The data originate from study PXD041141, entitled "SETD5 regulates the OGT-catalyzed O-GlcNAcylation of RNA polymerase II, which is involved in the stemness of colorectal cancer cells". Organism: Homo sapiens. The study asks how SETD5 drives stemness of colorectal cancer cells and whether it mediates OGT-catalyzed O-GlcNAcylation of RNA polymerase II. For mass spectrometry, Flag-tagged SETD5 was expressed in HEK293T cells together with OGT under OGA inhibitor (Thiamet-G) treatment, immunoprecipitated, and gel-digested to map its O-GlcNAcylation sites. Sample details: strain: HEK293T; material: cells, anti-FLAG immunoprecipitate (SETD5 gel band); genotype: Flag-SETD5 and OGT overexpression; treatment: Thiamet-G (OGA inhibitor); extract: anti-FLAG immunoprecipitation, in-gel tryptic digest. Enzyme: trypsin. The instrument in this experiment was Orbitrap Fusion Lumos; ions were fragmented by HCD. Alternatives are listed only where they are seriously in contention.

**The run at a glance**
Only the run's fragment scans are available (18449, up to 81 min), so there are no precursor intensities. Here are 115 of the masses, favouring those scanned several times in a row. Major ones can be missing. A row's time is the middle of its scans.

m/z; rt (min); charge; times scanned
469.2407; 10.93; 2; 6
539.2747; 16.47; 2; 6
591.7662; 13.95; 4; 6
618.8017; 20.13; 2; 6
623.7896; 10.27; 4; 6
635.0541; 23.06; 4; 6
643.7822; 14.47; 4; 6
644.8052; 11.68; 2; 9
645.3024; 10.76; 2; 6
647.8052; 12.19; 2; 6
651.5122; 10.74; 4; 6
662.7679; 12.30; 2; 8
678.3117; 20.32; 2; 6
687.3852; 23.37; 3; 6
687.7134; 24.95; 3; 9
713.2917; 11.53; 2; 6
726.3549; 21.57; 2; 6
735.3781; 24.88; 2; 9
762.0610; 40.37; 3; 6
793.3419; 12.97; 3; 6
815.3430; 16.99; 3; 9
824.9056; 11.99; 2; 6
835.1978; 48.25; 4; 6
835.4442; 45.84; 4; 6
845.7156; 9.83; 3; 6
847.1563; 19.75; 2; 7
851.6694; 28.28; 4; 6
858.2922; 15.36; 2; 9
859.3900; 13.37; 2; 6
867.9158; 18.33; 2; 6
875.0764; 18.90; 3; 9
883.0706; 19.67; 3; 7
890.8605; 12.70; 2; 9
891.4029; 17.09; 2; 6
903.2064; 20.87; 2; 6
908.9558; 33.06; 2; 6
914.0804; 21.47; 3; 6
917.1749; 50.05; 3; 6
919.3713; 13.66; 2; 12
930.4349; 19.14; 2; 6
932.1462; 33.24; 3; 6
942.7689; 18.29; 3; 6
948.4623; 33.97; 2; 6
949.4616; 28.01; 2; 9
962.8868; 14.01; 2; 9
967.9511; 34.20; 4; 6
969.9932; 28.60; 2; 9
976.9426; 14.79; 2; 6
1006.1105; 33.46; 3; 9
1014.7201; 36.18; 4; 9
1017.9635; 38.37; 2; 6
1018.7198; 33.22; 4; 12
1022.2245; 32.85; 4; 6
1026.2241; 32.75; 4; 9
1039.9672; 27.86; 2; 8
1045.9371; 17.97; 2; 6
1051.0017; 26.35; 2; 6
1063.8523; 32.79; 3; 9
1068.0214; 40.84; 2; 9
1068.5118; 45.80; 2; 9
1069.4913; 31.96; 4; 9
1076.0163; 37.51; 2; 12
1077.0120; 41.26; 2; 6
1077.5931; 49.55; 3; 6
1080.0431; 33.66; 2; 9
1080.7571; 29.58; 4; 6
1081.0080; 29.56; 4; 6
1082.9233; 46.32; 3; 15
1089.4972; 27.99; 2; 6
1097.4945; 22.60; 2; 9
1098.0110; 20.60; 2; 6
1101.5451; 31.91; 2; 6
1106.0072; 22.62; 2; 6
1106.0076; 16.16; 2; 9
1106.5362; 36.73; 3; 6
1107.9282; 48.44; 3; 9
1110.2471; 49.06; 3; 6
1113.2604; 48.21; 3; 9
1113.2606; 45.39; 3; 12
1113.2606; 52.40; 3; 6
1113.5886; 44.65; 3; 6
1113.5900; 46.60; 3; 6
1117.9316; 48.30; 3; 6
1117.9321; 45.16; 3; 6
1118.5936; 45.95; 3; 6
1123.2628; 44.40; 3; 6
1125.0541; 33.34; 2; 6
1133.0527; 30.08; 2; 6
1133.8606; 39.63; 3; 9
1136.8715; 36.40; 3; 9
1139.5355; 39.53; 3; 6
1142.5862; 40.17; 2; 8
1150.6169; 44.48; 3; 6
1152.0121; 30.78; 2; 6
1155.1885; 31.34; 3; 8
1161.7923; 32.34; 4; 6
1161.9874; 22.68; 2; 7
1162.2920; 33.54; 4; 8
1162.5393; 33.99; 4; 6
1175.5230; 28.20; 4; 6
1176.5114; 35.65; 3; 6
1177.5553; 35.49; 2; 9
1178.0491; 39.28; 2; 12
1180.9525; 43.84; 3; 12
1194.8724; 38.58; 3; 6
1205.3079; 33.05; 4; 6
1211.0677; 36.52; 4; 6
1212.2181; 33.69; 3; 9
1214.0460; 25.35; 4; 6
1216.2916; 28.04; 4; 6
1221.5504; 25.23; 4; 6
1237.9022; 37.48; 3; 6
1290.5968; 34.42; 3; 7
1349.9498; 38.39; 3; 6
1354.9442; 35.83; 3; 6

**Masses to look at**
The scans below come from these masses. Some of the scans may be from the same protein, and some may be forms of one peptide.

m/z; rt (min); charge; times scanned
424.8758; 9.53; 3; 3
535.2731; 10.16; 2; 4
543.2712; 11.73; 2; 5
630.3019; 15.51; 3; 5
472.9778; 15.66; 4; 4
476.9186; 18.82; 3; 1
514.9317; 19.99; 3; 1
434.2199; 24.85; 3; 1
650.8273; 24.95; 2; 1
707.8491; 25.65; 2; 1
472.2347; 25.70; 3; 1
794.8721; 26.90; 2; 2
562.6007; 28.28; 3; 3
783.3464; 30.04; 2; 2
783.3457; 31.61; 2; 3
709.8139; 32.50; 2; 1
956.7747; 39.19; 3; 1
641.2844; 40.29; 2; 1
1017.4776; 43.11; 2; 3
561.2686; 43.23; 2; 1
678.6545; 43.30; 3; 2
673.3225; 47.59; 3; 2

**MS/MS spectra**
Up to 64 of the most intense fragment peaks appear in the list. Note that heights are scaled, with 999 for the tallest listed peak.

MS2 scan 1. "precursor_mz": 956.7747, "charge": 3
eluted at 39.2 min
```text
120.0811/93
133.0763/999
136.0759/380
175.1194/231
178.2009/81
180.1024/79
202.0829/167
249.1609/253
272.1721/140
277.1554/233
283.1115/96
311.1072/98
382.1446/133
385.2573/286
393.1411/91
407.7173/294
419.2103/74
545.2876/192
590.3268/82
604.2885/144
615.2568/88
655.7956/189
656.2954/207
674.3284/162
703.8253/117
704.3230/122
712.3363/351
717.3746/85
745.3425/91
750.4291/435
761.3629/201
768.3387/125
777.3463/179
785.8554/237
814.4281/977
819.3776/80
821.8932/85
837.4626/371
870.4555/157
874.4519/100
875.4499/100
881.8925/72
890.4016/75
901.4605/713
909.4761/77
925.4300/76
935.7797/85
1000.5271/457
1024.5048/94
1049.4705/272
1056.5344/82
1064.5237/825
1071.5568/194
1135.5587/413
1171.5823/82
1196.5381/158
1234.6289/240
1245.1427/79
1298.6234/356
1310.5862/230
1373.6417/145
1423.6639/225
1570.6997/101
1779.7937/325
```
Ranking:
1) NSDQAFRTEFNLM[+15.9949]YAYSPLNAM[+15.9949]PR	high
From: Histone-lysine N-methyltransferase SETD5 (SETD5, Q9C0A6)
Marked peaks: {"814.4281": "y7+", "1064.5237": "y9+", "901.4605": "y8+", "1000.5271": "y9-CH4SO+", "750.4291": "y7-CH4SO+", "1135.5587": "y10+", "136.0759": "imm. Y", "837.4626": "y8-CH4SO+", "1298.6234": "y11+", "712.3363": "b12++", "407.7173": "y7++", "1049.4705": "b9+", "1234.6289": "y11-CH4SO+", "785.8554": "b13++", "175.1194": "y1+", "1310.5862": "b11+", "1423.6639": "b12+", "656.2954": "b11++ isotope", "1071.5568": "y10-CH4SO+", "655.7956": "b11++", "777.3463": "b13-NH3++", "202.0829": "b2+", "1196.5381": "b10+", "604.2885": "y5+", "272.1721": "y2+", "382.1446": "int M[+15.9949]YA", "704.3230": "b12-NH3++ isotope", "703.8253": "b12-NH3++", "1570.6997": "b13+", "311.1072": "int M[+15.9949]Y", "283.1115": "int M[+15.9949]Y-CO", "120.0811": "imm. F", "717.3746": "y6+", "819.3776": "b7+", "419.2103": "y3+"}

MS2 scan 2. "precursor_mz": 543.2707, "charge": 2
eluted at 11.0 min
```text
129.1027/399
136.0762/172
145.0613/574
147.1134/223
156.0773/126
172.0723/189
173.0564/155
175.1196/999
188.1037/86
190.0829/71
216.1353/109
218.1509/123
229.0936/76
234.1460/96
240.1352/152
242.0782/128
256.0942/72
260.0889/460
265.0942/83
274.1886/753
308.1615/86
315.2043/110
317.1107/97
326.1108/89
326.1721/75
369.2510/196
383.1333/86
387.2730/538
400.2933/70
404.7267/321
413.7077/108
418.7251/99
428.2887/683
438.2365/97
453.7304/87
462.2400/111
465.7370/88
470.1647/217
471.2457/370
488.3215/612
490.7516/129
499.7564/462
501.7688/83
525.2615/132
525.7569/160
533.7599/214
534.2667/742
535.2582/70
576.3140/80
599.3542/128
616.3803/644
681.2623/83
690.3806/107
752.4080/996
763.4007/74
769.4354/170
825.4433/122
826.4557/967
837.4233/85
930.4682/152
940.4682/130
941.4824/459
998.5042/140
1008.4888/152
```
Ranking:
1) SGDGH[+15.9949]QTLVR	fairly high
From: Histone-lysine N-methyltransferase SETD5 (SETD5, Q9C0A6)
Marked peaks: {"175.1196": "y1+", "752.4080": "y6-NH3+", "826.4557": "y7+", "274.1886": "y2+", "534.2667": "parent-H2O++", "616.3803": "y5+", "488.3215": "y4+", "145.0613": "b2+", "387.2730": "y3+", "499.7564": "y9++", "260.0889": "b3+", "941.4824": "y8+", "471.2457": "y8++", "404.7267": "y7-H2O++", "470.1647": "b5+", "769.4354": "y6+", "173.0564": "int GD", "998.5042": "y9+", "490.7516": "y9-H2O++", "242.0782": "b3-H2O+", "599.3542": "y5-NH3+", "462.2400": "y8-H2O++", "317.1107": "b4+", "326.1108": "int DGH[+15.9949]", "383.1333": "int GDGH[+15.9949]", "681.2623": "b7-H2O+"}

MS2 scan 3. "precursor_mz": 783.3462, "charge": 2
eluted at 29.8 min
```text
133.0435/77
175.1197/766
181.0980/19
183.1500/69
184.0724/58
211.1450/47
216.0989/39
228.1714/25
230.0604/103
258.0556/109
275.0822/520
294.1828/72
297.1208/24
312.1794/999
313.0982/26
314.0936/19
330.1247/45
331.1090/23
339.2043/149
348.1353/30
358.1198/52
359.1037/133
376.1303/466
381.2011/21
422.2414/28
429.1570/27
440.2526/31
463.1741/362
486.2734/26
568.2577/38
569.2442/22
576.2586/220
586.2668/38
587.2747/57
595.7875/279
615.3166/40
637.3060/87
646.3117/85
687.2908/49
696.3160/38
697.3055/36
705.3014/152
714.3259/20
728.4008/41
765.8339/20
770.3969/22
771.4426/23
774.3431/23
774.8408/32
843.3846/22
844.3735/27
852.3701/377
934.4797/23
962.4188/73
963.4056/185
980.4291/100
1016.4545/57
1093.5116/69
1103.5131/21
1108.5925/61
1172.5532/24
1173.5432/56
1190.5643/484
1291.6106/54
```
Ranking:
1) C[+57.0215]NTPLQFELC[+47.9847]HR	fairly high
From: Histone-lysine N-methyltransferase SETD5 (SETD5, Q9C0A6)
Marked peaks: {"312.1794": "y2+", "175.1197": "y1+", "275.0822": "b2+", "1190.5643": "y9+", "376.1303": "b3+", "852.3701": "y6+", "463.1741": "y3+", "595.7875": "y9++", "576.2586": "y4+", "963.4056": "y7-NH3+", "705.3014": "y5+", "339.2043": "int PLQ", "359.1037": "b3-NH3+", "258.0556": "b2-NH3+", "980.4291": "y7+", "637.3060": "y10-H2O++", "646.3117": "y10++", "133.0435": "a1+", "962.4188": "y7-H2O+", "183.1500": "int PL-CO", "1093.5116": "y8+", "587.2747": "y9-NH3++", "1173.5432": "y9-NH3+", "1291.6106": "y10+", "358.1198": "b3-H2O+", "687.2908": "y5-H2O+", "211.1450": "int PL", "728.4008": "int PLQFEL", "615.3166": "int PLQFE", "216.0989": "int NT", "696.3160": "b6-H2O+", "586.2668": "b5+", "568.2577": "b5-H2O+", "697.3055": "b6-NH3+", "774.8408": "parent-NH3++", "440.2526": "int TPLQ", "348.1353": "a3+", "844.3735": "b7-NH3+", "486.2734": "int PLQF", "1172.5532": "y9-H2O+", "774.3431": "parent-H2O++", "569.2442": "b5-NH3+", "843.3846": "b7-H2O+", "714.3259": "b6+"}

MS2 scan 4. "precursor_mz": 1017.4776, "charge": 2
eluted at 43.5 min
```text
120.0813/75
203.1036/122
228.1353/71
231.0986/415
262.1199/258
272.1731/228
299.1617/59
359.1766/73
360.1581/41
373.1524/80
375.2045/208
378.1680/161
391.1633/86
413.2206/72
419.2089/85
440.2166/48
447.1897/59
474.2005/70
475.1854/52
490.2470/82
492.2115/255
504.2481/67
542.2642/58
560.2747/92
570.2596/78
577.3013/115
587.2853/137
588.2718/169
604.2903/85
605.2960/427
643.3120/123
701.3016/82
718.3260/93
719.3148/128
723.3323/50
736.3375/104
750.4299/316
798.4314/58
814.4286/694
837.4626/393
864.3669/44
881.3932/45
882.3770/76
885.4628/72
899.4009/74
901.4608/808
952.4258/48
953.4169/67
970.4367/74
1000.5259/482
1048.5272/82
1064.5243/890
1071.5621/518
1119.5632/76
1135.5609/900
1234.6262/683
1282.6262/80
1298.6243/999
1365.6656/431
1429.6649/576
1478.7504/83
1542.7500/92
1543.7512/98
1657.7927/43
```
Against scan 1, the neutral mass is about 834.36 Da lighter. Shared peaks include that scan's y2+, y3+, y5+, y7+, y8+, y9+, y10+ and y11+. Shifted by that mass: that scan's b13+ to 736.3375 (b6+ here).
Ranking:
1) TEFNLMYAYSPLNAM[+15.9949]PR	high
From: Histone-lysine N-methyltransferase SETD5 (SETD5, Q9C0A6)
Marked peaks: {"1298.6243": "y11+", "1135.5609": "y10+", "1064.5243": "y9+", "901.4608": "y8+", "814.4286": "y7+", "1234.6262": "y11-CH4SO+", "1429.6649": "y12+", "1071.5621": "y10-CH4SO+", "1000.5259": "y9-CH4SO+", "1365.6656": "y12-CH4SO+", "605.2960": "b5+", "231.0986": "b2+", "837.4626": "y8-CH4SO+", "750.4299": "y7-CH4SO+", "262.1199": "int FN", "492.2115": "b4+", "272.1731": "y2+", "375.2045": "int FNL", "588.2718": "b5-NH3+", "378.1680": "b3+", "587.2853": "b5-H2O+", "719.3148": "b6-NH3+", "203.1036": "a2+", "577.3013": "a5+", "736.3375": "b6+", "1543.7512": "y13+ isotope", "718.3260": "b6-H2O+", "1542.7500": "y13+", "391.1633": "int EFN", "419.2089": "y3+", "604.2903": "y5+", "1478.7504": "y13-CH4SO+", "490.2470": "y4+", "373.1524": "int EFN-H2O", "882.3770": "b7-NH3+", "120.0813": "imm. F", "899.4009": "b7+", "970.4367": "b8+", "359.1766": "int NLM", "228.1353": "int NL", "474.2005": "b4-H2O+", "953.4169": "b8-NH3+", "504.2481": "int EFNL", "475.1854": "b4-NH3+", "952.4258": "b8-H2O+", "881.3932": "b7-H2O+", "360.1581": "b3-H2O+"}

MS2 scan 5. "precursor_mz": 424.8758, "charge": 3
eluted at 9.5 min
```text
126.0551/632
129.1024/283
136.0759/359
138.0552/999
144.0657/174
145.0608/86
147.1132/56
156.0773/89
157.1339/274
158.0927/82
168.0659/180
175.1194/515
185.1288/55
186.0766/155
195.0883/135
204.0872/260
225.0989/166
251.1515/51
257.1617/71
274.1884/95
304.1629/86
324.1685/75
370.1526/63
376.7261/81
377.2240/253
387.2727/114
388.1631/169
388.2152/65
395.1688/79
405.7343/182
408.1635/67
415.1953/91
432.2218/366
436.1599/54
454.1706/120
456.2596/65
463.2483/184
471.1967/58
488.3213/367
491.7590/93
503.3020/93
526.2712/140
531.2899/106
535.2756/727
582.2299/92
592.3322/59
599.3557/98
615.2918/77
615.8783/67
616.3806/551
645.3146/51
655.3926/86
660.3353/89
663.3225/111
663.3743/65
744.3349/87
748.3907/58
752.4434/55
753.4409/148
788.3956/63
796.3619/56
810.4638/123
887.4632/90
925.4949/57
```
Ranking:
1) SGDGHQTLVR with O-linked sugar of composition HexNAc1 (+203.079 Da); the site is not settled	fairly high
From: Histone-lysine N-methyltransferase SETD5 (SETD5, Q9C0A6)
Marked peaks: {"138.0552": "HexNAc fragment", "535.2756": "Y0++", "616.3806": "y5+", "175.1194": "y1+", "488.3213": "y4+", "204.0872": "HexNAc", "377.2240": "y6++", "463.2483": "y8++", "405.7343": "y7++", "168.0659": "HexNAc-2H2O", "144.0657": "HexNAc fragment", "186.0766": "HexNAc-H2O", "753.4409": "y6+", "195.0883": "int GH", "810.4638": "y7+", "454.1706": "b5+", "387.2727": "y3+", "599.3557": "y5-NH3+", "274.1884": "y2+", "491.7590": "y9++", "582.2299": "b6+", "145.0608": "b2+", "158.0927": "y1-NH3+", "257.1617": "y2-NH3+", "925.4949": "y8+", "796.3619": "b8+", "436.1599": "b5-H2O+"}

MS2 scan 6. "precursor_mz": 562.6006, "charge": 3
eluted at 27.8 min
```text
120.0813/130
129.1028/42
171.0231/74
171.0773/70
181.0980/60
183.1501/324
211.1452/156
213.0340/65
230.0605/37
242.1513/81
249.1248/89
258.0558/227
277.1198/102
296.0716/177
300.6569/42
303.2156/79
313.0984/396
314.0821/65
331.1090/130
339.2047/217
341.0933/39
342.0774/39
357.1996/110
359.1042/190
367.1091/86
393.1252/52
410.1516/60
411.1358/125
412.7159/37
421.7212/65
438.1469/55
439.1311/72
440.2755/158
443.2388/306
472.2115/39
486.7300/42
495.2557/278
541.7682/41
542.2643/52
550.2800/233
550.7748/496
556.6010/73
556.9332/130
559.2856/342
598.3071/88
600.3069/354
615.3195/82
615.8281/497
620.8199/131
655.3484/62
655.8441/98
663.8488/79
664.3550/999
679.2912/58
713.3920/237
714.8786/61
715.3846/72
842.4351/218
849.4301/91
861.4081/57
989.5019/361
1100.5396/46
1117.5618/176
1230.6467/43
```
Ranking:
1) C[+57.0215]N[-17.0265]TPLQFELC[+57.0215]HRK	fairly high
From: Histone-lysine N-methyltransferase SETD5 (SETD5, Q9C0A6)
Marked peaks: {"664.3550": "y10++", "615.8281": "y9++", "550.7748": "y8-NH3++", "989.5019": "y7+", "600.3069": "y4+", "559.2856": "y8++", "183.1501": "int PL-CO", "443.2388": "y10+++", "495.2557": "y7++", "713.3920": "y5+", "550.2800": "y8-H2O++", "258.0558": "b2+", "842.4351": "y6+", "339.2047": "int PLQ", "359.1042": "b3+", "1117.5618": "y8+", "440.2755": "y3+", "211.1452": "int PL", "556.9332": "parent-NH3+++", "331.1090": "a3+", "120.0813": "imm. F", "357.1996": "y5++", "277.1198": "int FE", "655.8441": "y10-NH3++", "249.1248": "int FE-CO", "615.3195": "int PLQFE", "242.1513": "int LQ", "303.2156": "y2+", "556.6010": "parent-H2O+++", "439.1311": "b4-NH3+", "715.3846": "y11++ isotope", "421.7212": "y6++", "655.3484": "y10-H2O++", "714.8786": "y11++", "679.2912": "b6-H2O+", "438.1469": "b4-H2O+", "1100.5396": "y8-NH3+", "1230.6467": "y9+", "300.6569": "y4++", "129.1028": "y1-H2O+", "342.0774": "b3-NH3+", "341.0933": "b3-H2O+", "412.7159": "y6-H2O++", "230.0605": "a2+"}

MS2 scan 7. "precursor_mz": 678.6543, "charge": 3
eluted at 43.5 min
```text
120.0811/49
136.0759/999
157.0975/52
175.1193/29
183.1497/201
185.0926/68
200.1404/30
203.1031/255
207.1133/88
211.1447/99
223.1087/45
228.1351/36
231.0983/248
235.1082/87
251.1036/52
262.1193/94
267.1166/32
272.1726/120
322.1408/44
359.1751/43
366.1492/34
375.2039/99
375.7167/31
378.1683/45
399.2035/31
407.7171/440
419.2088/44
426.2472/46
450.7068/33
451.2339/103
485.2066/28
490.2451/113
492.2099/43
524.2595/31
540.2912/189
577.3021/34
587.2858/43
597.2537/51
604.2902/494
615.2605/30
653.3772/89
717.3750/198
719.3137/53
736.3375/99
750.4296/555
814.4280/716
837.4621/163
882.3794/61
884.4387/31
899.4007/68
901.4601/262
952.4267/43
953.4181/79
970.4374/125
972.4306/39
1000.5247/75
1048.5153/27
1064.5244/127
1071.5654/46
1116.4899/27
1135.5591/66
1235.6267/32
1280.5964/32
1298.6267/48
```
The same neutral mass as scan 4, at another charge and at about the same time. Recurring here: that scan's y3+, y4+, y5+, y7+, y8+, y9+, y10+ and y11+.
Ranking:
1) TEFNLMYAYSPLNAM[+15.9949]PR	high
From: Histone-lysine N-methyltransferase SETD5 (SETD5, Q9C0A6)
Marked peaks: {"136.0759": "imm. Y", "814.4280": "y7+", "750.4296": "y7-CH4SO+", "604.2902": "y5+", "407.7171": "y7++", "901.4601": "y8+", "203.1031": "a2+", "231.0983": "b2+", "183.1497": "int PL-CO", "717.3750": "y6+", "540.2912": "y5-CH4SO+", "837.4621": "y8-CH4SO+", "1064.5244": "y9+", "970.4374": "b8+", "272.1726": "y2+", "490.2451": "y4+", "451.2339": "y8++", "736.3375": "b6+", "211.1447": "int PL", "375.2039": "int FNL", "262.1193": "int FN", "653.3772": "y6-CH4SO+", "207.1133": "int YA-CO", "235.1082": "int YA", "953.4181": "b8-NH3+", "1000.5247": "y9-CH4SO+", "899.4007": "b7+", "185.0926": "int SP", "1135.5591": "y10+", "882.3794": "b7-NH3+", "719.3137": "b6-NH3+", "157.0975": "int SP-CO", "251.1036": "int YS", "120.0811": "imm. F", "1298.6267": "y11+", "426.2472": "y4-CH4SO+", "1071.5654": "y10-CH4SO+", "378.1683": "b3+", "223.1087": "int YS-CO", "322.1408": "int AYS", "419.2088": "y3+", "492.2099": "b4+", "587.2858": "b5-H2O+", "952.4267": "b8-H2O+", "359.1751": "int NLM", "228.1351": "int NL", "366.1492": "int MYA", "884.4387": "y8-NH3+", "375.7167": "y7-CH4SO++", "399.2035": "y7-NH3++", "200.1404": "int NL-CO", "175.1193": "y1+", "485.2066": "int YAYS"}

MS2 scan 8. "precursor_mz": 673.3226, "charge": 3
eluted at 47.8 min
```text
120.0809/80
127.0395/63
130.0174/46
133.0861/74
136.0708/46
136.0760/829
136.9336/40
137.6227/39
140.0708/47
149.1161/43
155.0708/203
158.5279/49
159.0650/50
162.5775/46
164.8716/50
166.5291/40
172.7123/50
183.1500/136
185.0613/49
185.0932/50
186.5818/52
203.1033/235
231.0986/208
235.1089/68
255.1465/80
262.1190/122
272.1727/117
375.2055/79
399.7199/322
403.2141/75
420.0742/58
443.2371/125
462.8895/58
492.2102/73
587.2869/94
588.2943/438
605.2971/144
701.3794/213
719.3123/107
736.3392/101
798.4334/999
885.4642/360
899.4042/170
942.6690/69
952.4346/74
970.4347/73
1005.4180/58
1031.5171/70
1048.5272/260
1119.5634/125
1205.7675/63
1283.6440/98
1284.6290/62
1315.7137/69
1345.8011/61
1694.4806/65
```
Compared with scan 4, the neutral mass is about 15.99 Da lighter. Recurring here: that scan's b2+, b4+, b5+, b6+, b7+, b8+ and y2+. Moved by the same mass: scan 4's y3+ to 403.2141, y5+ to 588.2943, y7+ to 798.4334, y8+ to 885.4642, y9+ to 1048.5272.
Ranking:
1) TEFNLMYAYSPLNAMPR	high
From: Histone-lysine N-methyltransferase SETD5 (SETD5, Q9C0A6)
Marked peaks: {"798.4334": "y7+", "136.0760": "imm. Y", "588.2943": "y5+", "885.4642": "y8+", "399.7199": "y7++", "1048.5272": "y9+", "203.1033": "a2+", "701.3794": "y6+", "231.0986": "b2+", "899.4042": "b7+", "605.2971": "b5+", "1119.5634": "y10+", "443.2371": "y8++", "262.1190": "int FN", "272.1727": "y2+", "719.3123": "b6-NH3+", "736.3392": "b6+", "587.2869": "b5-H2O+", "255.1465": "y2-NH3+", "120.0809": "imm. F", "375.2055": "int FNL", "403.2141": "y3+", "952.4346": "b8-H2O+", "492.2102": "b4+", "970.4347": "b8+", "235.1089": "int YA", "185.0932": "int SP"}

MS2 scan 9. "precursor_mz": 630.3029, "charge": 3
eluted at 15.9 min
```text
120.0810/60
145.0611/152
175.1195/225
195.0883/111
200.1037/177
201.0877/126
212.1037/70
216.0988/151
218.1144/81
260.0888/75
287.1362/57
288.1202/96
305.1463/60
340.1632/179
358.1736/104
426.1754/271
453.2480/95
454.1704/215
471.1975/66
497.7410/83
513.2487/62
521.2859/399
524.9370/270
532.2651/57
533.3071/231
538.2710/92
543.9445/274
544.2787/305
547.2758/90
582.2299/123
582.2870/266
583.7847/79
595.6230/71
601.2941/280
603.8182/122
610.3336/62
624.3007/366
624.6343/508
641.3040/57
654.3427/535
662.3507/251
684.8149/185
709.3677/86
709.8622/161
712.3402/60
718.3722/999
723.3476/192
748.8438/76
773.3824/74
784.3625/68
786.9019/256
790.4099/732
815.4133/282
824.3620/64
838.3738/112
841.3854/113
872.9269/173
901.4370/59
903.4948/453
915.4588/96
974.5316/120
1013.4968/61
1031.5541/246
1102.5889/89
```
Compared with scan 2, the neutral mass is about 803.36 Da heavier. The peaks in common include scan 2's b2+, b3+ and y1+. Moved by the same mass, divided by the ion's charge: that scan's y8++ to 872.9269 (y15++ here), y9++ to 901.4370 (y16++ here).
Ranking:
1) SGDGHQTLVRN[+0.9840]SDQAFR	high
From: Histone-lysine N-methyltransferase SETD5 (SETD5, Q9C0A6)
Marked peaks: {"718.3722": "y12++", "654.3427": "y11++", "624.6343": "parent-NH3+++", "521.2859": "y4+", "624.3007": "parent-H2O+++", "544.2787": "y14+++ isotope", "815.4133": "y14++", "601.2941": "y16+++", "543.9445": "y14+++", "426.1754": "a5+", "582.2870": "y15+++", "786.9019": "y13++", "175.1195": "y1+", "454.1704": "b5+", "723.3476": "y6+", "684.8149": "b13++", "200.1037": "int QA", "872.9269": "y15++", "709.8622": "y12-NH3++", "145.0611": "b2+", "582.2299": "b6+", "603.8182": "y10++", "838.3738": "y7+", "195.0883": "int GH", "538.2710": "y9-H2O++", "547.2758": "y9++", "709.3677": "y12-H2O++", "497.7410": "y8++", "583.7847": "b11++", "748.8438": "b14++", "260.0888": "b3+", "784.3625": "b15++", "120.0810": "imm. F", "901.4370": "y16++"}

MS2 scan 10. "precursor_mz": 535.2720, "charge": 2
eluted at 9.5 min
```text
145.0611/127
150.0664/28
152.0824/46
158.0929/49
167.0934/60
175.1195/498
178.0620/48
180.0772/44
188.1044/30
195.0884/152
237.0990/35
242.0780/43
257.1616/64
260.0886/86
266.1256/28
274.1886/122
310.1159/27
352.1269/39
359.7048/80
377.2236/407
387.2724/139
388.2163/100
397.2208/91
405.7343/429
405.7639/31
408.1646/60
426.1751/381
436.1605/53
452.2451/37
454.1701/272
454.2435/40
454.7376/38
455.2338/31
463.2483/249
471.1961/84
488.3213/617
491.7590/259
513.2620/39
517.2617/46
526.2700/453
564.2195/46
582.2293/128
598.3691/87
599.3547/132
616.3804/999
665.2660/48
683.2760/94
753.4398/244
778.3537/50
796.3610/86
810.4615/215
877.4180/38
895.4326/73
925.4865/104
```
Against scan 2, this peptide measures about 16.00 Da lighter. The peaks in common include scan 2's b2+, b3+, y1+, y2+, y3+, y4+ and y5+. Shifted by that mass, divided by the ion's charge: that scan's b5+ to 454.1701, y6+ to 753.4398, y7+ to 810.4615, y8+ to 925.4865, y8++ to 463.2483.
Ranking:
1) SGDGHQTLVR	high
From: Histone-lysine N-methyltransferase SETD5 (SETD5, Q9C0A6)
Marked peaks: {"616.3804": "y5+", "488.3213": "y4+", "175.1195": "y1+", "526.2700": "parent-H2O++", "405.7343": "y7++", "377.2236": "y6++", "426.1751": "a5+", "454.1701": "b5+", "491.7590": "y9++", "463.2483": "y8++", "753.4398": "y6+", "810.4615": "y7+", "195.0884": "int GH", "387.2724": "y3+", "599.3547": "y5-NH3+", "582.2293": "b6+", "145.0611": "b2+", "274.1886": "y2+", "925.4865": "y8+", "683.2760": "b7+", "397.2208": "y7-NH3++", "598.3691": "y5-H2O+", "260.0886": "b3+", "796.3610": "b8+", "895.4326": "b9+", "257.1616": "y2-NH3+", "167.0934": "int GH-CO", "436.1605": "b5-H2O+", "778.3537": "b8-H2O+", "158.0929": "y1-NH3+", "665.2660": "b7-H2O+", "564.2195": "b6-H2O+", "242.0780": "b3-H2O+", "454.2435": "y8-H2O++", "454.7376": "y8-NH3++", "877.4180": "b9-H2O+", "266.1256": "int HQ", "310.1159": "int DGH"}

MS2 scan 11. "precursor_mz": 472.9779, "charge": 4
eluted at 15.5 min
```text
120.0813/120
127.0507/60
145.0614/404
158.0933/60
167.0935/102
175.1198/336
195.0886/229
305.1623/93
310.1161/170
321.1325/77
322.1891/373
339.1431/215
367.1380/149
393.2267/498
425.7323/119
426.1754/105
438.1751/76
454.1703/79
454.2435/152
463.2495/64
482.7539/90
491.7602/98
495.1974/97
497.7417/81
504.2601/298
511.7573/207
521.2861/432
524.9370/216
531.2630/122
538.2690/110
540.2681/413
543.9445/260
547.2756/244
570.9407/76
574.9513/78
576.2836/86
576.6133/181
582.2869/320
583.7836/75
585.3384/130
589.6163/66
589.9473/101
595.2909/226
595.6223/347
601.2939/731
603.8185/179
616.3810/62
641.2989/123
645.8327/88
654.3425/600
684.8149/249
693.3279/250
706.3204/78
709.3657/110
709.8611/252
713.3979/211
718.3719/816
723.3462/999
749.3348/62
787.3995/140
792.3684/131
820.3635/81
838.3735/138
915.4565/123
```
The same neutral mass as scan 9, at another charge and at about the same time. Shared peaks include that scan's y8++, y9++, y10++, y11++, y12++, y14+++, y15+++ and y16+++.
Ranking:
1) SGDGHQTLVRN[+0.9840]SDQAFR	high
From: Histone-lysine N-methyltransferase SETD5 (SETD5, Q9C0A6)
Marked peaks: {"723.3462": "y6+", "718.3719": "y12++", "601.2939": "y16+++", "654.3425": "y11++", "393.2267": "y3+", "521.2861": "y4+", "145.0614": "b2+", "322.1891": "y2+", "175.1198": "y1+", "582.2869": "y15+++", "504.2601": "y4-NH3+", "543.9445": "y14+++", "709.8611": "y12-NH3++", "684.8149": "b13++", "547.2756": "y9++", "195.0886": "int GH", "524.9370": "y13+++", "603.8185": "y10++", "310.1161": "int DGH", "367.1380": "int GDGH", "838.3735": "y7+", "120.0813": "imm. F", "538.2690": "y9-H2O++", "709.3657": "y12-H2O++", "426.1754": "a5+", "167.0935": "int GH-CO", "305.1623": "y2-NH3+", "645.8327": "y11-NH3++", "497.7417": "y8++", "820.3635": "y7-H2O+", "454.1703": "b5+", "706.3204": "y6-NH3+", "438.1751": "int DGHQ", "583.7836": "b11++", "158.0933": "y1-NH3+", "127.0507": "b2-H2O+"}

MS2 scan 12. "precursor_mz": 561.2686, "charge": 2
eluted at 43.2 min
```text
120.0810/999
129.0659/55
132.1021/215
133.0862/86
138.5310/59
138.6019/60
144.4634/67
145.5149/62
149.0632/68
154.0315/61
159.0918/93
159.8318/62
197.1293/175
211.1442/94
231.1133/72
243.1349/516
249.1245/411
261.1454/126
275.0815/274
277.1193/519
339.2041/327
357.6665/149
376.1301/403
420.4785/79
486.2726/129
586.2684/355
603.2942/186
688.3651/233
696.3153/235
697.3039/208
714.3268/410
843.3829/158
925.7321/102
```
Relative to scan 3, the neutral mass is about 444.16 Da lighter. The peaks in common include scan 3's b2+, b3+, b5+ and b6+. Shifted by that mass: that scan's y4+ to 132.1021 (y1+ here), y5+ to 261.1454 (y2+ here).
Ranking:
1) C[+57.0215]NTPLQFEL	high
From: Histone-lysine N-methyltransferase SETD5 (SETD5, Q9C0A6)
Marked peaks: {"120.0810": "imm. F", "277.1193": "int FE", "243.1349": "y2-H2O+", "249.1245": "int FE-CO", "714.3268": "b6+", "376.1301": "b3+", "586.2684": "b5+", "339.2041": "int PLQ", "275.0815": "b2+", "696.3153": "b6-H2O+", "132.1021": "y1+", "697.3039": "b6-NH3+", "843.3829": "b7-H2O+", "486.2726": "int PLQF", "261.1454": "y2+", "211.1442": "int PL"}

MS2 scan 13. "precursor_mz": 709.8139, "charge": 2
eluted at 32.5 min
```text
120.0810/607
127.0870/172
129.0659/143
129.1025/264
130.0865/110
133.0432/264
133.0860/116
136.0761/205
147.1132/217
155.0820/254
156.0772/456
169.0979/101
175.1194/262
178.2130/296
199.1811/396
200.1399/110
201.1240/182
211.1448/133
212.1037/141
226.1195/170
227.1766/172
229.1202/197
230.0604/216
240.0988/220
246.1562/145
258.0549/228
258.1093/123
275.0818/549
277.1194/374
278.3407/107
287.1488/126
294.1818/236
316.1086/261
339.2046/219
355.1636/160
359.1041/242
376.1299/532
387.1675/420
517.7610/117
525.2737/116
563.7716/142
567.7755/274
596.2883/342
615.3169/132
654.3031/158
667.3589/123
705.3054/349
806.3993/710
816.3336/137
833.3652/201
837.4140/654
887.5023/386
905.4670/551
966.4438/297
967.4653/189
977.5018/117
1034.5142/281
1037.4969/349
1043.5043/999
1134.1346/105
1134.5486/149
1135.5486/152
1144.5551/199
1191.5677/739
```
Against scan 3, this peptide measures about 147.06 Da lighter. Recurring here: that scan's b2+ and b3+. Shifted by that mass: scan 3's y3+ to 316.1086 (y2+ here), y6+ to 705.3054 (y5+ here), y7+ to 833.3652 (y6+ here), y9+ to 1043.5043 (y8+ here), y10+ to 1144.5551 (y9+ here).
Ranking:
1) C[+57.0215]NTPLQFELC[+57.0215]H	high
From: Histone-lysine N-methyltransferase SETD5 (SETD5, Q9C0A6)
Marked peaks: {"1043.5043": "y8+", "120.0810": "imm. F", "275.0818": "b2+", "376.1299": "b3+", "156.0772": "y1+", "705.3054": "y5+", "133.0432": "a1+", "316.1086": "y2+", "359.1041": "b3-NH3+", "258.0549": "b2-NH3+", "339.2046": "int PLQ", "833.3652": "y6+", "1144.5551": "y9+", "563.7716": "y9-H2O++", "816.3336": "y6-NH3+", "615.3169": "int PLQFE"}

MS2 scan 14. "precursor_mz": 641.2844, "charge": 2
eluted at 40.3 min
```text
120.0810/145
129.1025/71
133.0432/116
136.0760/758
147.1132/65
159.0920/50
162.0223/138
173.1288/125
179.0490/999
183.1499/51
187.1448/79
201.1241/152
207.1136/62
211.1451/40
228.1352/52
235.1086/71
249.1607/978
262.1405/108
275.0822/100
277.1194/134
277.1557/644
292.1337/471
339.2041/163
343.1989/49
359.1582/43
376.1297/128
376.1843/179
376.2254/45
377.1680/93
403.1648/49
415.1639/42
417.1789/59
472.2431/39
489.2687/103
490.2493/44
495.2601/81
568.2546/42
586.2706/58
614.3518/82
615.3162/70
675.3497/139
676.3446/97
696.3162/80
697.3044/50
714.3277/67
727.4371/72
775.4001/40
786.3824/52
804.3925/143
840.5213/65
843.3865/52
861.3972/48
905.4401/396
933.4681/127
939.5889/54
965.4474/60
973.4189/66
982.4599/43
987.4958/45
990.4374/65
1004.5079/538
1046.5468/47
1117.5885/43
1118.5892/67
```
Against scan 13, the neutral mass is about 137.06 Da lighter. Shared peaks include scan 13's b2+ and b3+. Moved by the same mass: that scan's y2+ to 179.0490 (y1+ here).
Ranking:
1) C[+57.0215]NTPLQFELC[+57.0215]	high
From: Histone-lysine N-methyltransferase SETD5 (SETD5, Q9C0A6)
Marked peaks: {"179.0490": "y1+", "292.1337": "y2+", "339.2041": "int PLQ", "120.0810": "imm. F", "376.1297": "b3+", "133.0432": "a1+", "275.0822": "b2+", "696.3162": "b6-H2O+", "615.3162": "int PLQFE", "714.3277": "b6+", "973.4189": "b8-NH3+", "990.4374": "b8+", "586.2706": "b5+", "843.3865": "b7-H2O+", "697.3044": "b6-NH3+", "403.1648": "y3-H2O+", "861.3972": "b7+"}

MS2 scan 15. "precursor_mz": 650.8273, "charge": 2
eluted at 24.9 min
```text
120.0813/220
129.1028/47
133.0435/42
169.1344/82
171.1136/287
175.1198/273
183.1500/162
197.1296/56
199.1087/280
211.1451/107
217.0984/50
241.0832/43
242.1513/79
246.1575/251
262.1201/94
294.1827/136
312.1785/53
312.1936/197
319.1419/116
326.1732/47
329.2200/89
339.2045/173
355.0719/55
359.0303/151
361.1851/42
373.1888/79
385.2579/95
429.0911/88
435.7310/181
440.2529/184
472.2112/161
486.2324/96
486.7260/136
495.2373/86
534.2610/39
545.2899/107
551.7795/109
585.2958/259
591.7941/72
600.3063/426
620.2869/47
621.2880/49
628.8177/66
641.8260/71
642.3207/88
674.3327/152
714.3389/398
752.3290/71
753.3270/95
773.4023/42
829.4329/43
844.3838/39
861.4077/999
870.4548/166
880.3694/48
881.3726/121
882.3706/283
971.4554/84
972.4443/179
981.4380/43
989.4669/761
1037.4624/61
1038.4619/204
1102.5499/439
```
Ranking:
1) TPLQFELC[+57.0215]HR	high
From: Histone-lysine N-methyltransferase SETD5 (SETD5, Q9C0A6)
Marked peaks: {"861.4077": "y6+", "1102.5499": "y8+", "600.3063": "y9++", "714.3389": "y5+", "171.1136": "a2+", "199.1087": "b2+", "175.1198": "y1+", "585.2958": "y4+", "120.0813": "imm. F", "312.1936": "b3+", "440.2529": "b4+", "339.2045": "int PLQ", "183.1500": "int PL-CO", "472.2112": "y3+", "486.7260": "y7-NH3++", "294.1827": "b3-H2O+", "551.7795": "y8++", "211.1451": "int PL", "486.2324": "y7-H2O++", "642.3207": "parent-NH3++", "495.2373": "y7++", "242.1513": "int LQ", "591.7941": "y9-NH3++", "641.8260": "parent-H2O++", "312.1785": "y2+", "133.0435": "imm. C(cam)", "844.3838": "y6-NH3+"}

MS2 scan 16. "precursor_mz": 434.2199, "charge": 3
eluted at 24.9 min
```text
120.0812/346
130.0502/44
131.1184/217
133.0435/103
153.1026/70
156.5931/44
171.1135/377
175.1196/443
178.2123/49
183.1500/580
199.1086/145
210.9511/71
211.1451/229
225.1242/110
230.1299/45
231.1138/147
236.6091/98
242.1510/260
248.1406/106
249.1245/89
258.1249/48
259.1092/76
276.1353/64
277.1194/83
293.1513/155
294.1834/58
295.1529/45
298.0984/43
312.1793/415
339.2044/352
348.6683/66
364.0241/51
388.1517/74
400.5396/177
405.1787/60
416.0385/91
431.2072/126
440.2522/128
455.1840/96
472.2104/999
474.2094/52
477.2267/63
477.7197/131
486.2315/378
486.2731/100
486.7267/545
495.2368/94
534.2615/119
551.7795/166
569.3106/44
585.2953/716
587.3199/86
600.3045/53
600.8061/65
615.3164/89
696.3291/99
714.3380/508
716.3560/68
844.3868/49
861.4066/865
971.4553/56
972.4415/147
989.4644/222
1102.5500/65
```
Same neutral mass as scan 15, at another charge and at about the same time. Recurring here: scan 15's y3+, y4+, y5+, y6+, y7++, y8+, y8++ and y9++.
Ranking:
1) TPLQFELC[+57.0215]HR	high
From: Histone-lysine N-methyltransferase SETD5 (SETD5, Q9C0A6)
Marked peaks: {"472.2104": "y3+", "861.4066": "y6+", "585.2953": "y4+", "183.1500": "int PL-CO", "486.7267": "y7-NH3++", "714.3380": "y5+", "175.1196": "y1+", "312.1793": "y2+", "486.2315": "y7-H2O++", "171.1135": "a2+", "339.2044": "int PLQ", "120.0812": "imm. F", "242.1510": "int LQ", "211.1451": "int PL", "400.5396": "y9+++", "551.7795": "y8++", "293.1513": "y4++", "199.1086": "b2+", "440.2522": "b4+", "431.2072": "y6++", "248.1406": "int QF-CO", "133.0435": "imm. C(cam)", "486.2731": "int PLQF", "696.3291": "y5-H2O+", "236.6091": "y3++", "455.1840": "y3-NH3+", "495.2368": "y7++", "249.1245": "int FE-CO", "615.3164": "int PLQFE", "587.3199": "b5+", "277.1194": "int FE", "259.1092": "int FE-H2O", "348.6683": "y5-H2O++", "1102.5500": "y8+", "600.8061": "y9++ isotope", "276.1353": "int QF", "405.1787": "int QFE", "294.1834": "b3-H2O+", "600.3045": "y9++", "844.3868": "y6-NH3+", "295.1529": "y2-NH3+", "156.5931": "y2++", "569.3106": "b5-H2O+", "298.0984": "int C[+57.0215]H"}

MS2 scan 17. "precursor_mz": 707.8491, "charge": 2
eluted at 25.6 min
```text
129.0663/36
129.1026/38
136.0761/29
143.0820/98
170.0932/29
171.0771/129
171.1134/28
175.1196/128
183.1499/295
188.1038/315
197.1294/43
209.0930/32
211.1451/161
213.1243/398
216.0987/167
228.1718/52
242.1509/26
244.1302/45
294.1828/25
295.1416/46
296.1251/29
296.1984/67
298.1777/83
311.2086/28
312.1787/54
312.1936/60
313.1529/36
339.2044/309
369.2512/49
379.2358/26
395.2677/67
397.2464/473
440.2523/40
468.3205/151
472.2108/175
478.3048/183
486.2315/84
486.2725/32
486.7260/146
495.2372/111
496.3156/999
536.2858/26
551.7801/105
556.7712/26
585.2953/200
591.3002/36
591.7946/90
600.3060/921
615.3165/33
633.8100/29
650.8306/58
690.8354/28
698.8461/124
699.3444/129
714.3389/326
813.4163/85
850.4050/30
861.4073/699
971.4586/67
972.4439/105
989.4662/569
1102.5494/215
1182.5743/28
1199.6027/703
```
Compared with scan 15, this peptide measures about 114.04 Da heavier. Shared peaks include that scan's y3+, y4+, y5+, y6+, y7++, y8+, y8++ and y9++. Moved by the same mass: scan 15's b2+ to 313.1529 (b3+ here).
Ranking:
1) NTPLQFELC[+57.0215]HR	high
From: Histone-lysine N-methyltransferase SETD5 (SETD5, Q9C0A6)
Marked peaks: {"600.3060": "y9++", "1199.6027": "y9+", "861.4073": "y6+", "989.4662": "y7+", "714.3389": "y5+", "188.1038": "a2+", "339.2044": "int PLQ", "183.1499": "int PL-CO", "1102.5494": "y8+", "585.2953": "y4+", "472.2108": "y3+", "216.0987": "b2+", "211.1451": "int PL", "486.7260": "y7-NH3++", "699.3444": "parent-NH3++", "175.1196": "y1+", "698.8461": "parent-H2O++", "495.2372": "y7++", "551.7801": "y8++", "972.4439": "y7-NH3+", "591.7946": "y9-NH3++", "486.2315": "y7-H2O++", "971.4586": "y7-H2O+", "312.1936": "int TPL", "650.8306": "y10++", "312.1787": "y2+", "295.1416": "b3-H2O+", "440.2523": "int TPLQ", "313.1529": "b3+", "591.3002": "y9-H2O++", "615.3165": "int PLQFE", "486.2725": "int PLQF", "296.1251": "b3-NH3+", "1182.5743": "y9-NH3+", "242.1509": "int LQ", "536.2858": "b5-H2O+", "294.1828": "int TPL-H2O"}

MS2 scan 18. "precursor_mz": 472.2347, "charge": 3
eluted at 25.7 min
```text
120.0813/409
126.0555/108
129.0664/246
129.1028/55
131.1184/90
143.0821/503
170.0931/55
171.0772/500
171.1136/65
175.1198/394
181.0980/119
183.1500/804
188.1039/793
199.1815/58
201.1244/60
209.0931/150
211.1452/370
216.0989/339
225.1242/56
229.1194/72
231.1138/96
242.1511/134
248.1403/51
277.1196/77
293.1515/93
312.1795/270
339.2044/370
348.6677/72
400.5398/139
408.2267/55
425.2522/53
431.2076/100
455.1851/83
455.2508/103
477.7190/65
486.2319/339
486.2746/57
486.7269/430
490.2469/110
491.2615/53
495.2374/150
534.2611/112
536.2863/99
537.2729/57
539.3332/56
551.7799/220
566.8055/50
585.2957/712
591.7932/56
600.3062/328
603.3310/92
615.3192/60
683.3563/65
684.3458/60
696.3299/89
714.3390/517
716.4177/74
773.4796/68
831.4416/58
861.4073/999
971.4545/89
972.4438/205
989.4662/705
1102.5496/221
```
Same neutral mass as scan 17, at another charge and at about the same time. Shared peaks include that scan's y4+, y5+, y6+, y7+, y7++, y8+, y8++ and y9++.
Ranking:
1) NTPLQFELC[+57.0215]HR	high
From: Histone-lysine N-methyltransferase SETD5 (SETD5, Q9C0A6)
Marked peaks: {"861.4073": "y6+", "183.1500": "int PL-CO", "188.1039": "a2+", "585.2957": "y4+", "989.4662": "y7+", "714.3390": "y5+", "486.7269": "y7-NH3++", "120.0813": "imm. F", "175.1198": "y1+", "211.1452": "int PL", "339.2044": "int PLQ", "216.0989": "b2+", "486.2319": "y7-H2O++", "600.3062": "y9++", "312.1795": "y2+", "1102.5496": "y8+", "551.7799": "y8++", "972.4438": "y7-NH3+", "495.2374": "y7++", "400.5398": "y9+++", "242.1511": "int LQ", "431.2076": "y6++", "536.2863": "b5-H2O+", "293.1515": "y4++", "696.3299": "y5-H2O+", "971.4545": "y7-H2O+", "455.1851": "y3-NH3+", "277.1196": "int FE", "348.6677": "y5-H2O++", "683.3563": "b6-H2O+", "615.3192": "int PLQFE", "486.2746": "int PLQF", "537.2729": "b5-NH3+", "591.7932": "y9-NH3++", "408.2267": "b4-H2O+"}

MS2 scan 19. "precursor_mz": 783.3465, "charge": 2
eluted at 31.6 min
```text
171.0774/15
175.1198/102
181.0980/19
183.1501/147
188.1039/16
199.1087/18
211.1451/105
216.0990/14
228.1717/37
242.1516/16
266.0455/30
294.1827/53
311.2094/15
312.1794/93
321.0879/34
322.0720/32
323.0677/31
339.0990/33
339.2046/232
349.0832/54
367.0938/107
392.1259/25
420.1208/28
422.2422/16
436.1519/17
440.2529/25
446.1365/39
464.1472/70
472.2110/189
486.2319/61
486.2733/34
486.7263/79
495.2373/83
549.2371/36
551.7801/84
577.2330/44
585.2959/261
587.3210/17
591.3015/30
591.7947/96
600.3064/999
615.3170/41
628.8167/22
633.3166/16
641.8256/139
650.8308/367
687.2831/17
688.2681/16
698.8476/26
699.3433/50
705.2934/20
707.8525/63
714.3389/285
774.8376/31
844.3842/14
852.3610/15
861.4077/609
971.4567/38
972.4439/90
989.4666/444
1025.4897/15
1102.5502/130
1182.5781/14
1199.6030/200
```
Relative to scan 17, the neutral mass is about 150.99 Da heavier. The peaks in common include scan 17's y6+, y7+, y7++, y8+, y8++, y9+, y9++ and y10++. Shifted by that mass: scan 17's b2+ to 367.0938 (b3+ here), b3+ to 464.1472 (b4+ here).
Ranking:
1) C[+47.9847]NTPLQFELC[+57.0215]HR	fairly high
From: Histone-lysine N-methyltransferase SETD5 (SETD5, Q9C0A6)
Marked peaks: {"600.3064": "y9++", "861.4077": "y6+", "989.4666": "y7+", "650.8308": "y10++", "714.3389": "y5+", "585.2959": "y4+", "339.2046": "int PLQ", "1199.6030": "y9+", "472.2110": "y3+", "183.1501": "int PL-CO", "641.8256": "y10-H2O++", "1102.5502": "y8+", "367.0938": "b3+", "211.1451": "int PL", "175.1198": "y1+", "591.7947": "y9-NH3++", "312.1794": "y2+", "972.4439": "y7-NH3+", "551.7801": "y8++", "495.2373": "y7++", "486.7263": "y7-NH3++", "464.1472": "b4+", "707.8525": "y11++", "486.2319": "y7-H2O++", "349.0832": "b3-H2O+", "699.3433": "y11-NH3++", "577.2330": "b5+", "615.3170": "int PLQFE", "446.1365": "b4-H2O+", "971.4567": "y7-H2O+", "549.2371": "a5+", "486.2733": "int PLQF", "339.0990": "a3+", "774.8376": "parent-NH3++", "266.0455": "b2+", "591.3015": "y9-H2O++", "698.8476": "y11-H2O++", "440.2529": "int TPLQ", "705.2934": "b6+", "181.0980": "int TP-H2O", "199.1087": "int TP", "687.2831": "b6-H2O+", "436.1519": "a4+", "242.1516": "int LQ", "688.2681": "b6-NH3+", "188.1039": "int NT-CO", "852.3610": "b7+", "1182.5781": "y9-NH3+", "216.0990": "int NT", "844.3842": "y6-NH3+"}

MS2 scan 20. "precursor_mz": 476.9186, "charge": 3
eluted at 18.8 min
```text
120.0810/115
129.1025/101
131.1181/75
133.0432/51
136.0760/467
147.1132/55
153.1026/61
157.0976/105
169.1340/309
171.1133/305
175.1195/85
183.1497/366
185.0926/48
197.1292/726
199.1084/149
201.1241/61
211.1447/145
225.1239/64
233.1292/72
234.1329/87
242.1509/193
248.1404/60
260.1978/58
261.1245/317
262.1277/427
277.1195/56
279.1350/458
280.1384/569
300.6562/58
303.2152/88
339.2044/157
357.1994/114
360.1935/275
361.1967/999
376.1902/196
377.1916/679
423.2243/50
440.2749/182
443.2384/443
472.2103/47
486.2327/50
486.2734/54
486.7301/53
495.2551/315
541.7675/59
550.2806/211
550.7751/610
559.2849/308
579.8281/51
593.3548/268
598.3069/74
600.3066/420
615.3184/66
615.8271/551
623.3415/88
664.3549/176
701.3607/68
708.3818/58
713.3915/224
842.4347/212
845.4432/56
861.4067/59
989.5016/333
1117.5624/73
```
Relative to scan 15, the neutral mass is about 128.09 Da heavier. Shared peaks include scan 15's b2+. Shifted by that mass: that scan's y1+ to 303.2152 (y2+ here), y2+ to 440.2749 (y3+ here), y3+ to 600.3066 (y4+ here), y4+ to 713.3915 (y5+ here), y5+ to 842.4347 (y6+ here).
Ranking:
1) TPLQFELC[+57.0215]HRK	high
From: Histone-lysine N-methyltransferase SETD5 (SETD5, Q9C0A6)
Marked peaks: {"550.7751": "y8-NH3++", "615.8271": "y9++", "443.2384": "y10+++", "600.3066": "y4+", "989.5016": "y7+", "495.2551": "y7++", "559.2849": "y8++", "171.1133": "a2+", "713.3915": "y5+", "842.4347": "y6+", "550.2806": "y8-H2O++", "440.2749": "y3+", "664.3549": "y10++", "339.2044": "int PLQ", "199.1084": "b2+", "120.0810": "imm. F", "357.1994": "y5++", "129.1025": "y1-H2O+", "303.2152": "y2+", "1117.5624": "y8+", "615.3184": "int PLQFE", "300.6562": "y4++", "147.1132": "y1+", "486.2734": "int PLQF", "133.0432": "imm. C(cam)", "423.2243": "b4-NH3+"}

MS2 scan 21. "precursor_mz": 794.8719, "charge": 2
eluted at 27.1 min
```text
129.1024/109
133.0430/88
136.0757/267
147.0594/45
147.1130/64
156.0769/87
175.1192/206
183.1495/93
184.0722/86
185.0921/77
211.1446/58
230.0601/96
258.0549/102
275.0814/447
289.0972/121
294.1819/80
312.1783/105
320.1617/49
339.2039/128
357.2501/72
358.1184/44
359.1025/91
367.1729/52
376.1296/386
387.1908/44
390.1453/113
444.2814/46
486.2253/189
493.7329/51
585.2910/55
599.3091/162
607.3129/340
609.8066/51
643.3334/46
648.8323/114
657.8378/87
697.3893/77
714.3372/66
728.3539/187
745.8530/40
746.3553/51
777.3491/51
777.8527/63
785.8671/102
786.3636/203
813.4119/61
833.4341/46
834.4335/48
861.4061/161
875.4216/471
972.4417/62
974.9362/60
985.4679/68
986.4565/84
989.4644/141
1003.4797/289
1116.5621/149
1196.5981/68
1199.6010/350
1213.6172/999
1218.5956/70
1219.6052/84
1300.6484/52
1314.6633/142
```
Compared with scan 3, this peptide measures about 23.05 Da heavier. Shared peaks include scan 3's b2+, b3+, y1+ and y2+. Shifted by that mass: scan 3's y3+ to 486.2253, y4+ to 599.3091, y5+ to 728.3539, y6+ to 875.4216, y7+ to 1003.4797.
Ranking:
1) C[+57.0215]NTPLQFELC[+71.0371]HR	fairly high
From: Histone-lysine N-methyltransferase SETD5 (SETD5, Q9C0A6)
Marked peaks: {"1213.6172": "y9+", "875.4216": "y6+", "275.0814": "b2+", "376.1296": "b3+", "607.3129": "y9++", "1003.4797": "y7+", "175.1192": "y1+", "786.3636": "parent-NH3++", "486.2253": "y3+", "728.3539": "y5+", "599.3091": "y4+", "1116.5621": "y8+", "1314.6633": "y10+", "339.2039": "int PLQ", "648.8323": "y10-H2O++", "312.1783": "y2+", "785.8671": "parent-H2O++", "258.0549": "b2-NH3+", "183.1495": "int PL-CO", "359.1025": "b3-NH3+", "133.0430": "a1+", "657.8378": "y10++", "986.4565": "y7-NH3+", "1196.5981": "y9-NH3+", "985.4679": "y7-H2O+", "211.1446": "int PL", "493.7329": "y7-NH3++", "358.1184": "b3-H2O+"}

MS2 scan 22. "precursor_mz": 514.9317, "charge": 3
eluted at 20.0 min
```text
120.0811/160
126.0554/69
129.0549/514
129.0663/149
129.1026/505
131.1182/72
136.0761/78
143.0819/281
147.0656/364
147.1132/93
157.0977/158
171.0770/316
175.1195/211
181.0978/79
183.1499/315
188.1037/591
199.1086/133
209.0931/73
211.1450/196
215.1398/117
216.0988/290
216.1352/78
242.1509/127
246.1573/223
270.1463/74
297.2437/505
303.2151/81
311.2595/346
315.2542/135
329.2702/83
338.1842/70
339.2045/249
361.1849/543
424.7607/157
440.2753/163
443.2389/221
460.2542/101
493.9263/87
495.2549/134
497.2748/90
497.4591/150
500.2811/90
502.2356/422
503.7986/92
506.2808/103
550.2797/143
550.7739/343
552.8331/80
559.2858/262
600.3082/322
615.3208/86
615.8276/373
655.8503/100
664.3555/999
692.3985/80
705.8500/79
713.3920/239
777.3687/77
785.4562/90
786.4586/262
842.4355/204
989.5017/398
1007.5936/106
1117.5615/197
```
Against scan 20, this peptide measures about 114.04 Da heavier. Shared peaks include scan 20's y6+, y7+, y7++, y8+, y8++, y9++, y10++ and y10+++.
Ranking:
1) NTPLQFELC[+57.0215]HRK	high
From: Histone-lysine N-methyltransferase SETD5 (SETD5, Q9C0A6)
Marked peaks: {"664.3555": "y10++", "188.1037": "a2+", "129.1026": "y1-H2O+", "989.5017": "y7+", "615.8276": "y9++", "550.7739": "y8-NH3++", "600.3082": "y4+", "216.0988": "b2+", "559.2858": "y8++", "339.2045": "int PLQ", "713.3920": "y5+", "443.2389": "y10+++", "842.4355": "y6+", "1117.5615": "y8+", "440.2753": "y3+", "120.0811": "imm. F", "550.2797": "y8-H2O++", "495.2549": "y7++", "147.1132": "y1+", "615.3208": "int PLQFE", "303.2151": "y2+"}

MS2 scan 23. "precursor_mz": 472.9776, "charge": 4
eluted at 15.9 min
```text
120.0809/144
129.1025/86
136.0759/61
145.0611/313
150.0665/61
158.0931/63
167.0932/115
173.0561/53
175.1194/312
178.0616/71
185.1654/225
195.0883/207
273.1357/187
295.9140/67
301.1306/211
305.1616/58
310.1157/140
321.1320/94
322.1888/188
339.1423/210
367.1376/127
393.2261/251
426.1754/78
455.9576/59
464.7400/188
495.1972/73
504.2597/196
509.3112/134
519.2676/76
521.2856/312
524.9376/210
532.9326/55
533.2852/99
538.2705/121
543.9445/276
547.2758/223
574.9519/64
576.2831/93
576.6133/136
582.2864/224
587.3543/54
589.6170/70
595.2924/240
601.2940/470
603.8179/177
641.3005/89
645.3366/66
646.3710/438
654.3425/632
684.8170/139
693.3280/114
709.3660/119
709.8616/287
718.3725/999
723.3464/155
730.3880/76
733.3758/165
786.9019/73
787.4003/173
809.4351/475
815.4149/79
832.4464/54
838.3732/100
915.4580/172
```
The same precursor as scan 11 and at about the same time. Shared peaks include that scan's y9++, y10++, y11++, y12++, y13+++, y14+++, y15+++ and y16+++.
Ranking:
1) SGDGHQTLVRN[+0.9840]SDQAFR	high
From: Histone-lysine N-methyltransferase SETD5 (SETD5, Q9C0A6)
Marked peaks: {"718.3725": "y12++", "654.3425": "y11++", "601.2940": "y16+++", "145.0611": "b2+", "521.2856": "y4+", "175.1194": "y1+", "709.8616": "y12-NH3++", "543.9445": "y14+++", "393.2261": "y3+", "582.2864": "y15+++", "547.2758": "y9++", "524.9376": "y13+++", "195.0883": "int GH", "504.2597": "y4-NH3+", "322.1888": "y2+", "603.8179": "y10++", "723.3464": "y6+", "120.0809": "imm. F", "310.1157": "int DGH", "684.8170": "b13++", "367.1376": "int GDGH", "538.2705": "y9-H2O++", "709.3660": "y12-H2O++", "167.0932": "int GH-CO", "838.3732": "y7+", "815.4149": "y14++", "786.9019": "y13++", "645.3366": "y11-H2O++", "158.0931": "y1-NH3+", "305.1616": "y2-NH3+", "173.0561": "int GD"}

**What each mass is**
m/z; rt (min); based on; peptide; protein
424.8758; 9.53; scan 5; SGDGHQTLVR, carrying O-linked sugar of composition HexNAc1 (+203.079 Da) at an undetermined site; SETD5
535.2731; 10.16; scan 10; SGDGHQTLVR; SETD5
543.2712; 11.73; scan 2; SGDGH[+15.9949]QTLVR; SETD5
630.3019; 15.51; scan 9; SGDGHQTLVRN[+0.9840]SDQAFR; SETD5
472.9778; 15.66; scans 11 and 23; SGDGHQTLVRN[+0.9840]SDQAFR; SETD5
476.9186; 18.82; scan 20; TPLQFELC[+57.0215]HRK; SETD5
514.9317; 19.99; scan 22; NTPLQFELC[+57.0215]HRK; SETD5
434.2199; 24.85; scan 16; TPLQFELC[+57.0215]HR; SETD5
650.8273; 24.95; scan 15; TPLQFELC[+57.0215]HR; SETD5
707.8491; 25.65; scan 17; NTPLQFELC[+57.0215]HR; SETD5
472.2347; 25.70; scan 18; NTPLQFELC[+57.0215]HR; SETD5
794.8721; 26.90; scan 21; C[+57.0215]NTPLQFELC[+71.0371]HR; SETD5
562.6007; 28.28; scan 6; C[+57.0215]N[-17.0265]TPLQFELC[+57.0215]HRK; SETD5
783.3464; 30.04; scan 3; C[+57.0215]NTPLQFELC[+47.9847]HR; SETD5
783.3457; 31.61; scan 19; C[+47.9847]NTPLQFELC[+57.0215]HR; SETD5
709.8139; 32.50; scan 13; C[+57.0215]NTPLQFELC[+57.0215]H; SETD5
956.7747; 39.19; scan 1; NSDQAFRTEFNLM[+15.9949]YAYSPLNAM[+15.9949]PR; SETD5
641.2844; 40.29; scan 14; C[+57.0215]NTPLQFELC[+57.0215]; SETD5
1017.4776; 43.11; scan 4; TEFNLMYAYSPLNAM[+15.9949]PR; SETD5
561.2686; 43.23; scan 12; C[+57.0215]NTPLQFEL; SETD5
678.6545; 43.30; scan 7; TEFNLMYAYSPLNAM[+15.9949]PR; SETD5
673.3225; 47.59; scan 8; TEFNLMYAYSPLNAMPR; SETD5

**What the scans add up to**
- Scans 1, 2, 3, 4, 5, 6, 7, 8, 9, 10, 11, 12, 13, 14, 15, 16, 17, 18, 19, 20, 21, 22 and 23: 13 peptides of Histone-lysine N-methyltransferase SETD5 (SETD5, Q9C0A6). These scans cover residues 901-913 and 962-995 of its 1442 residues.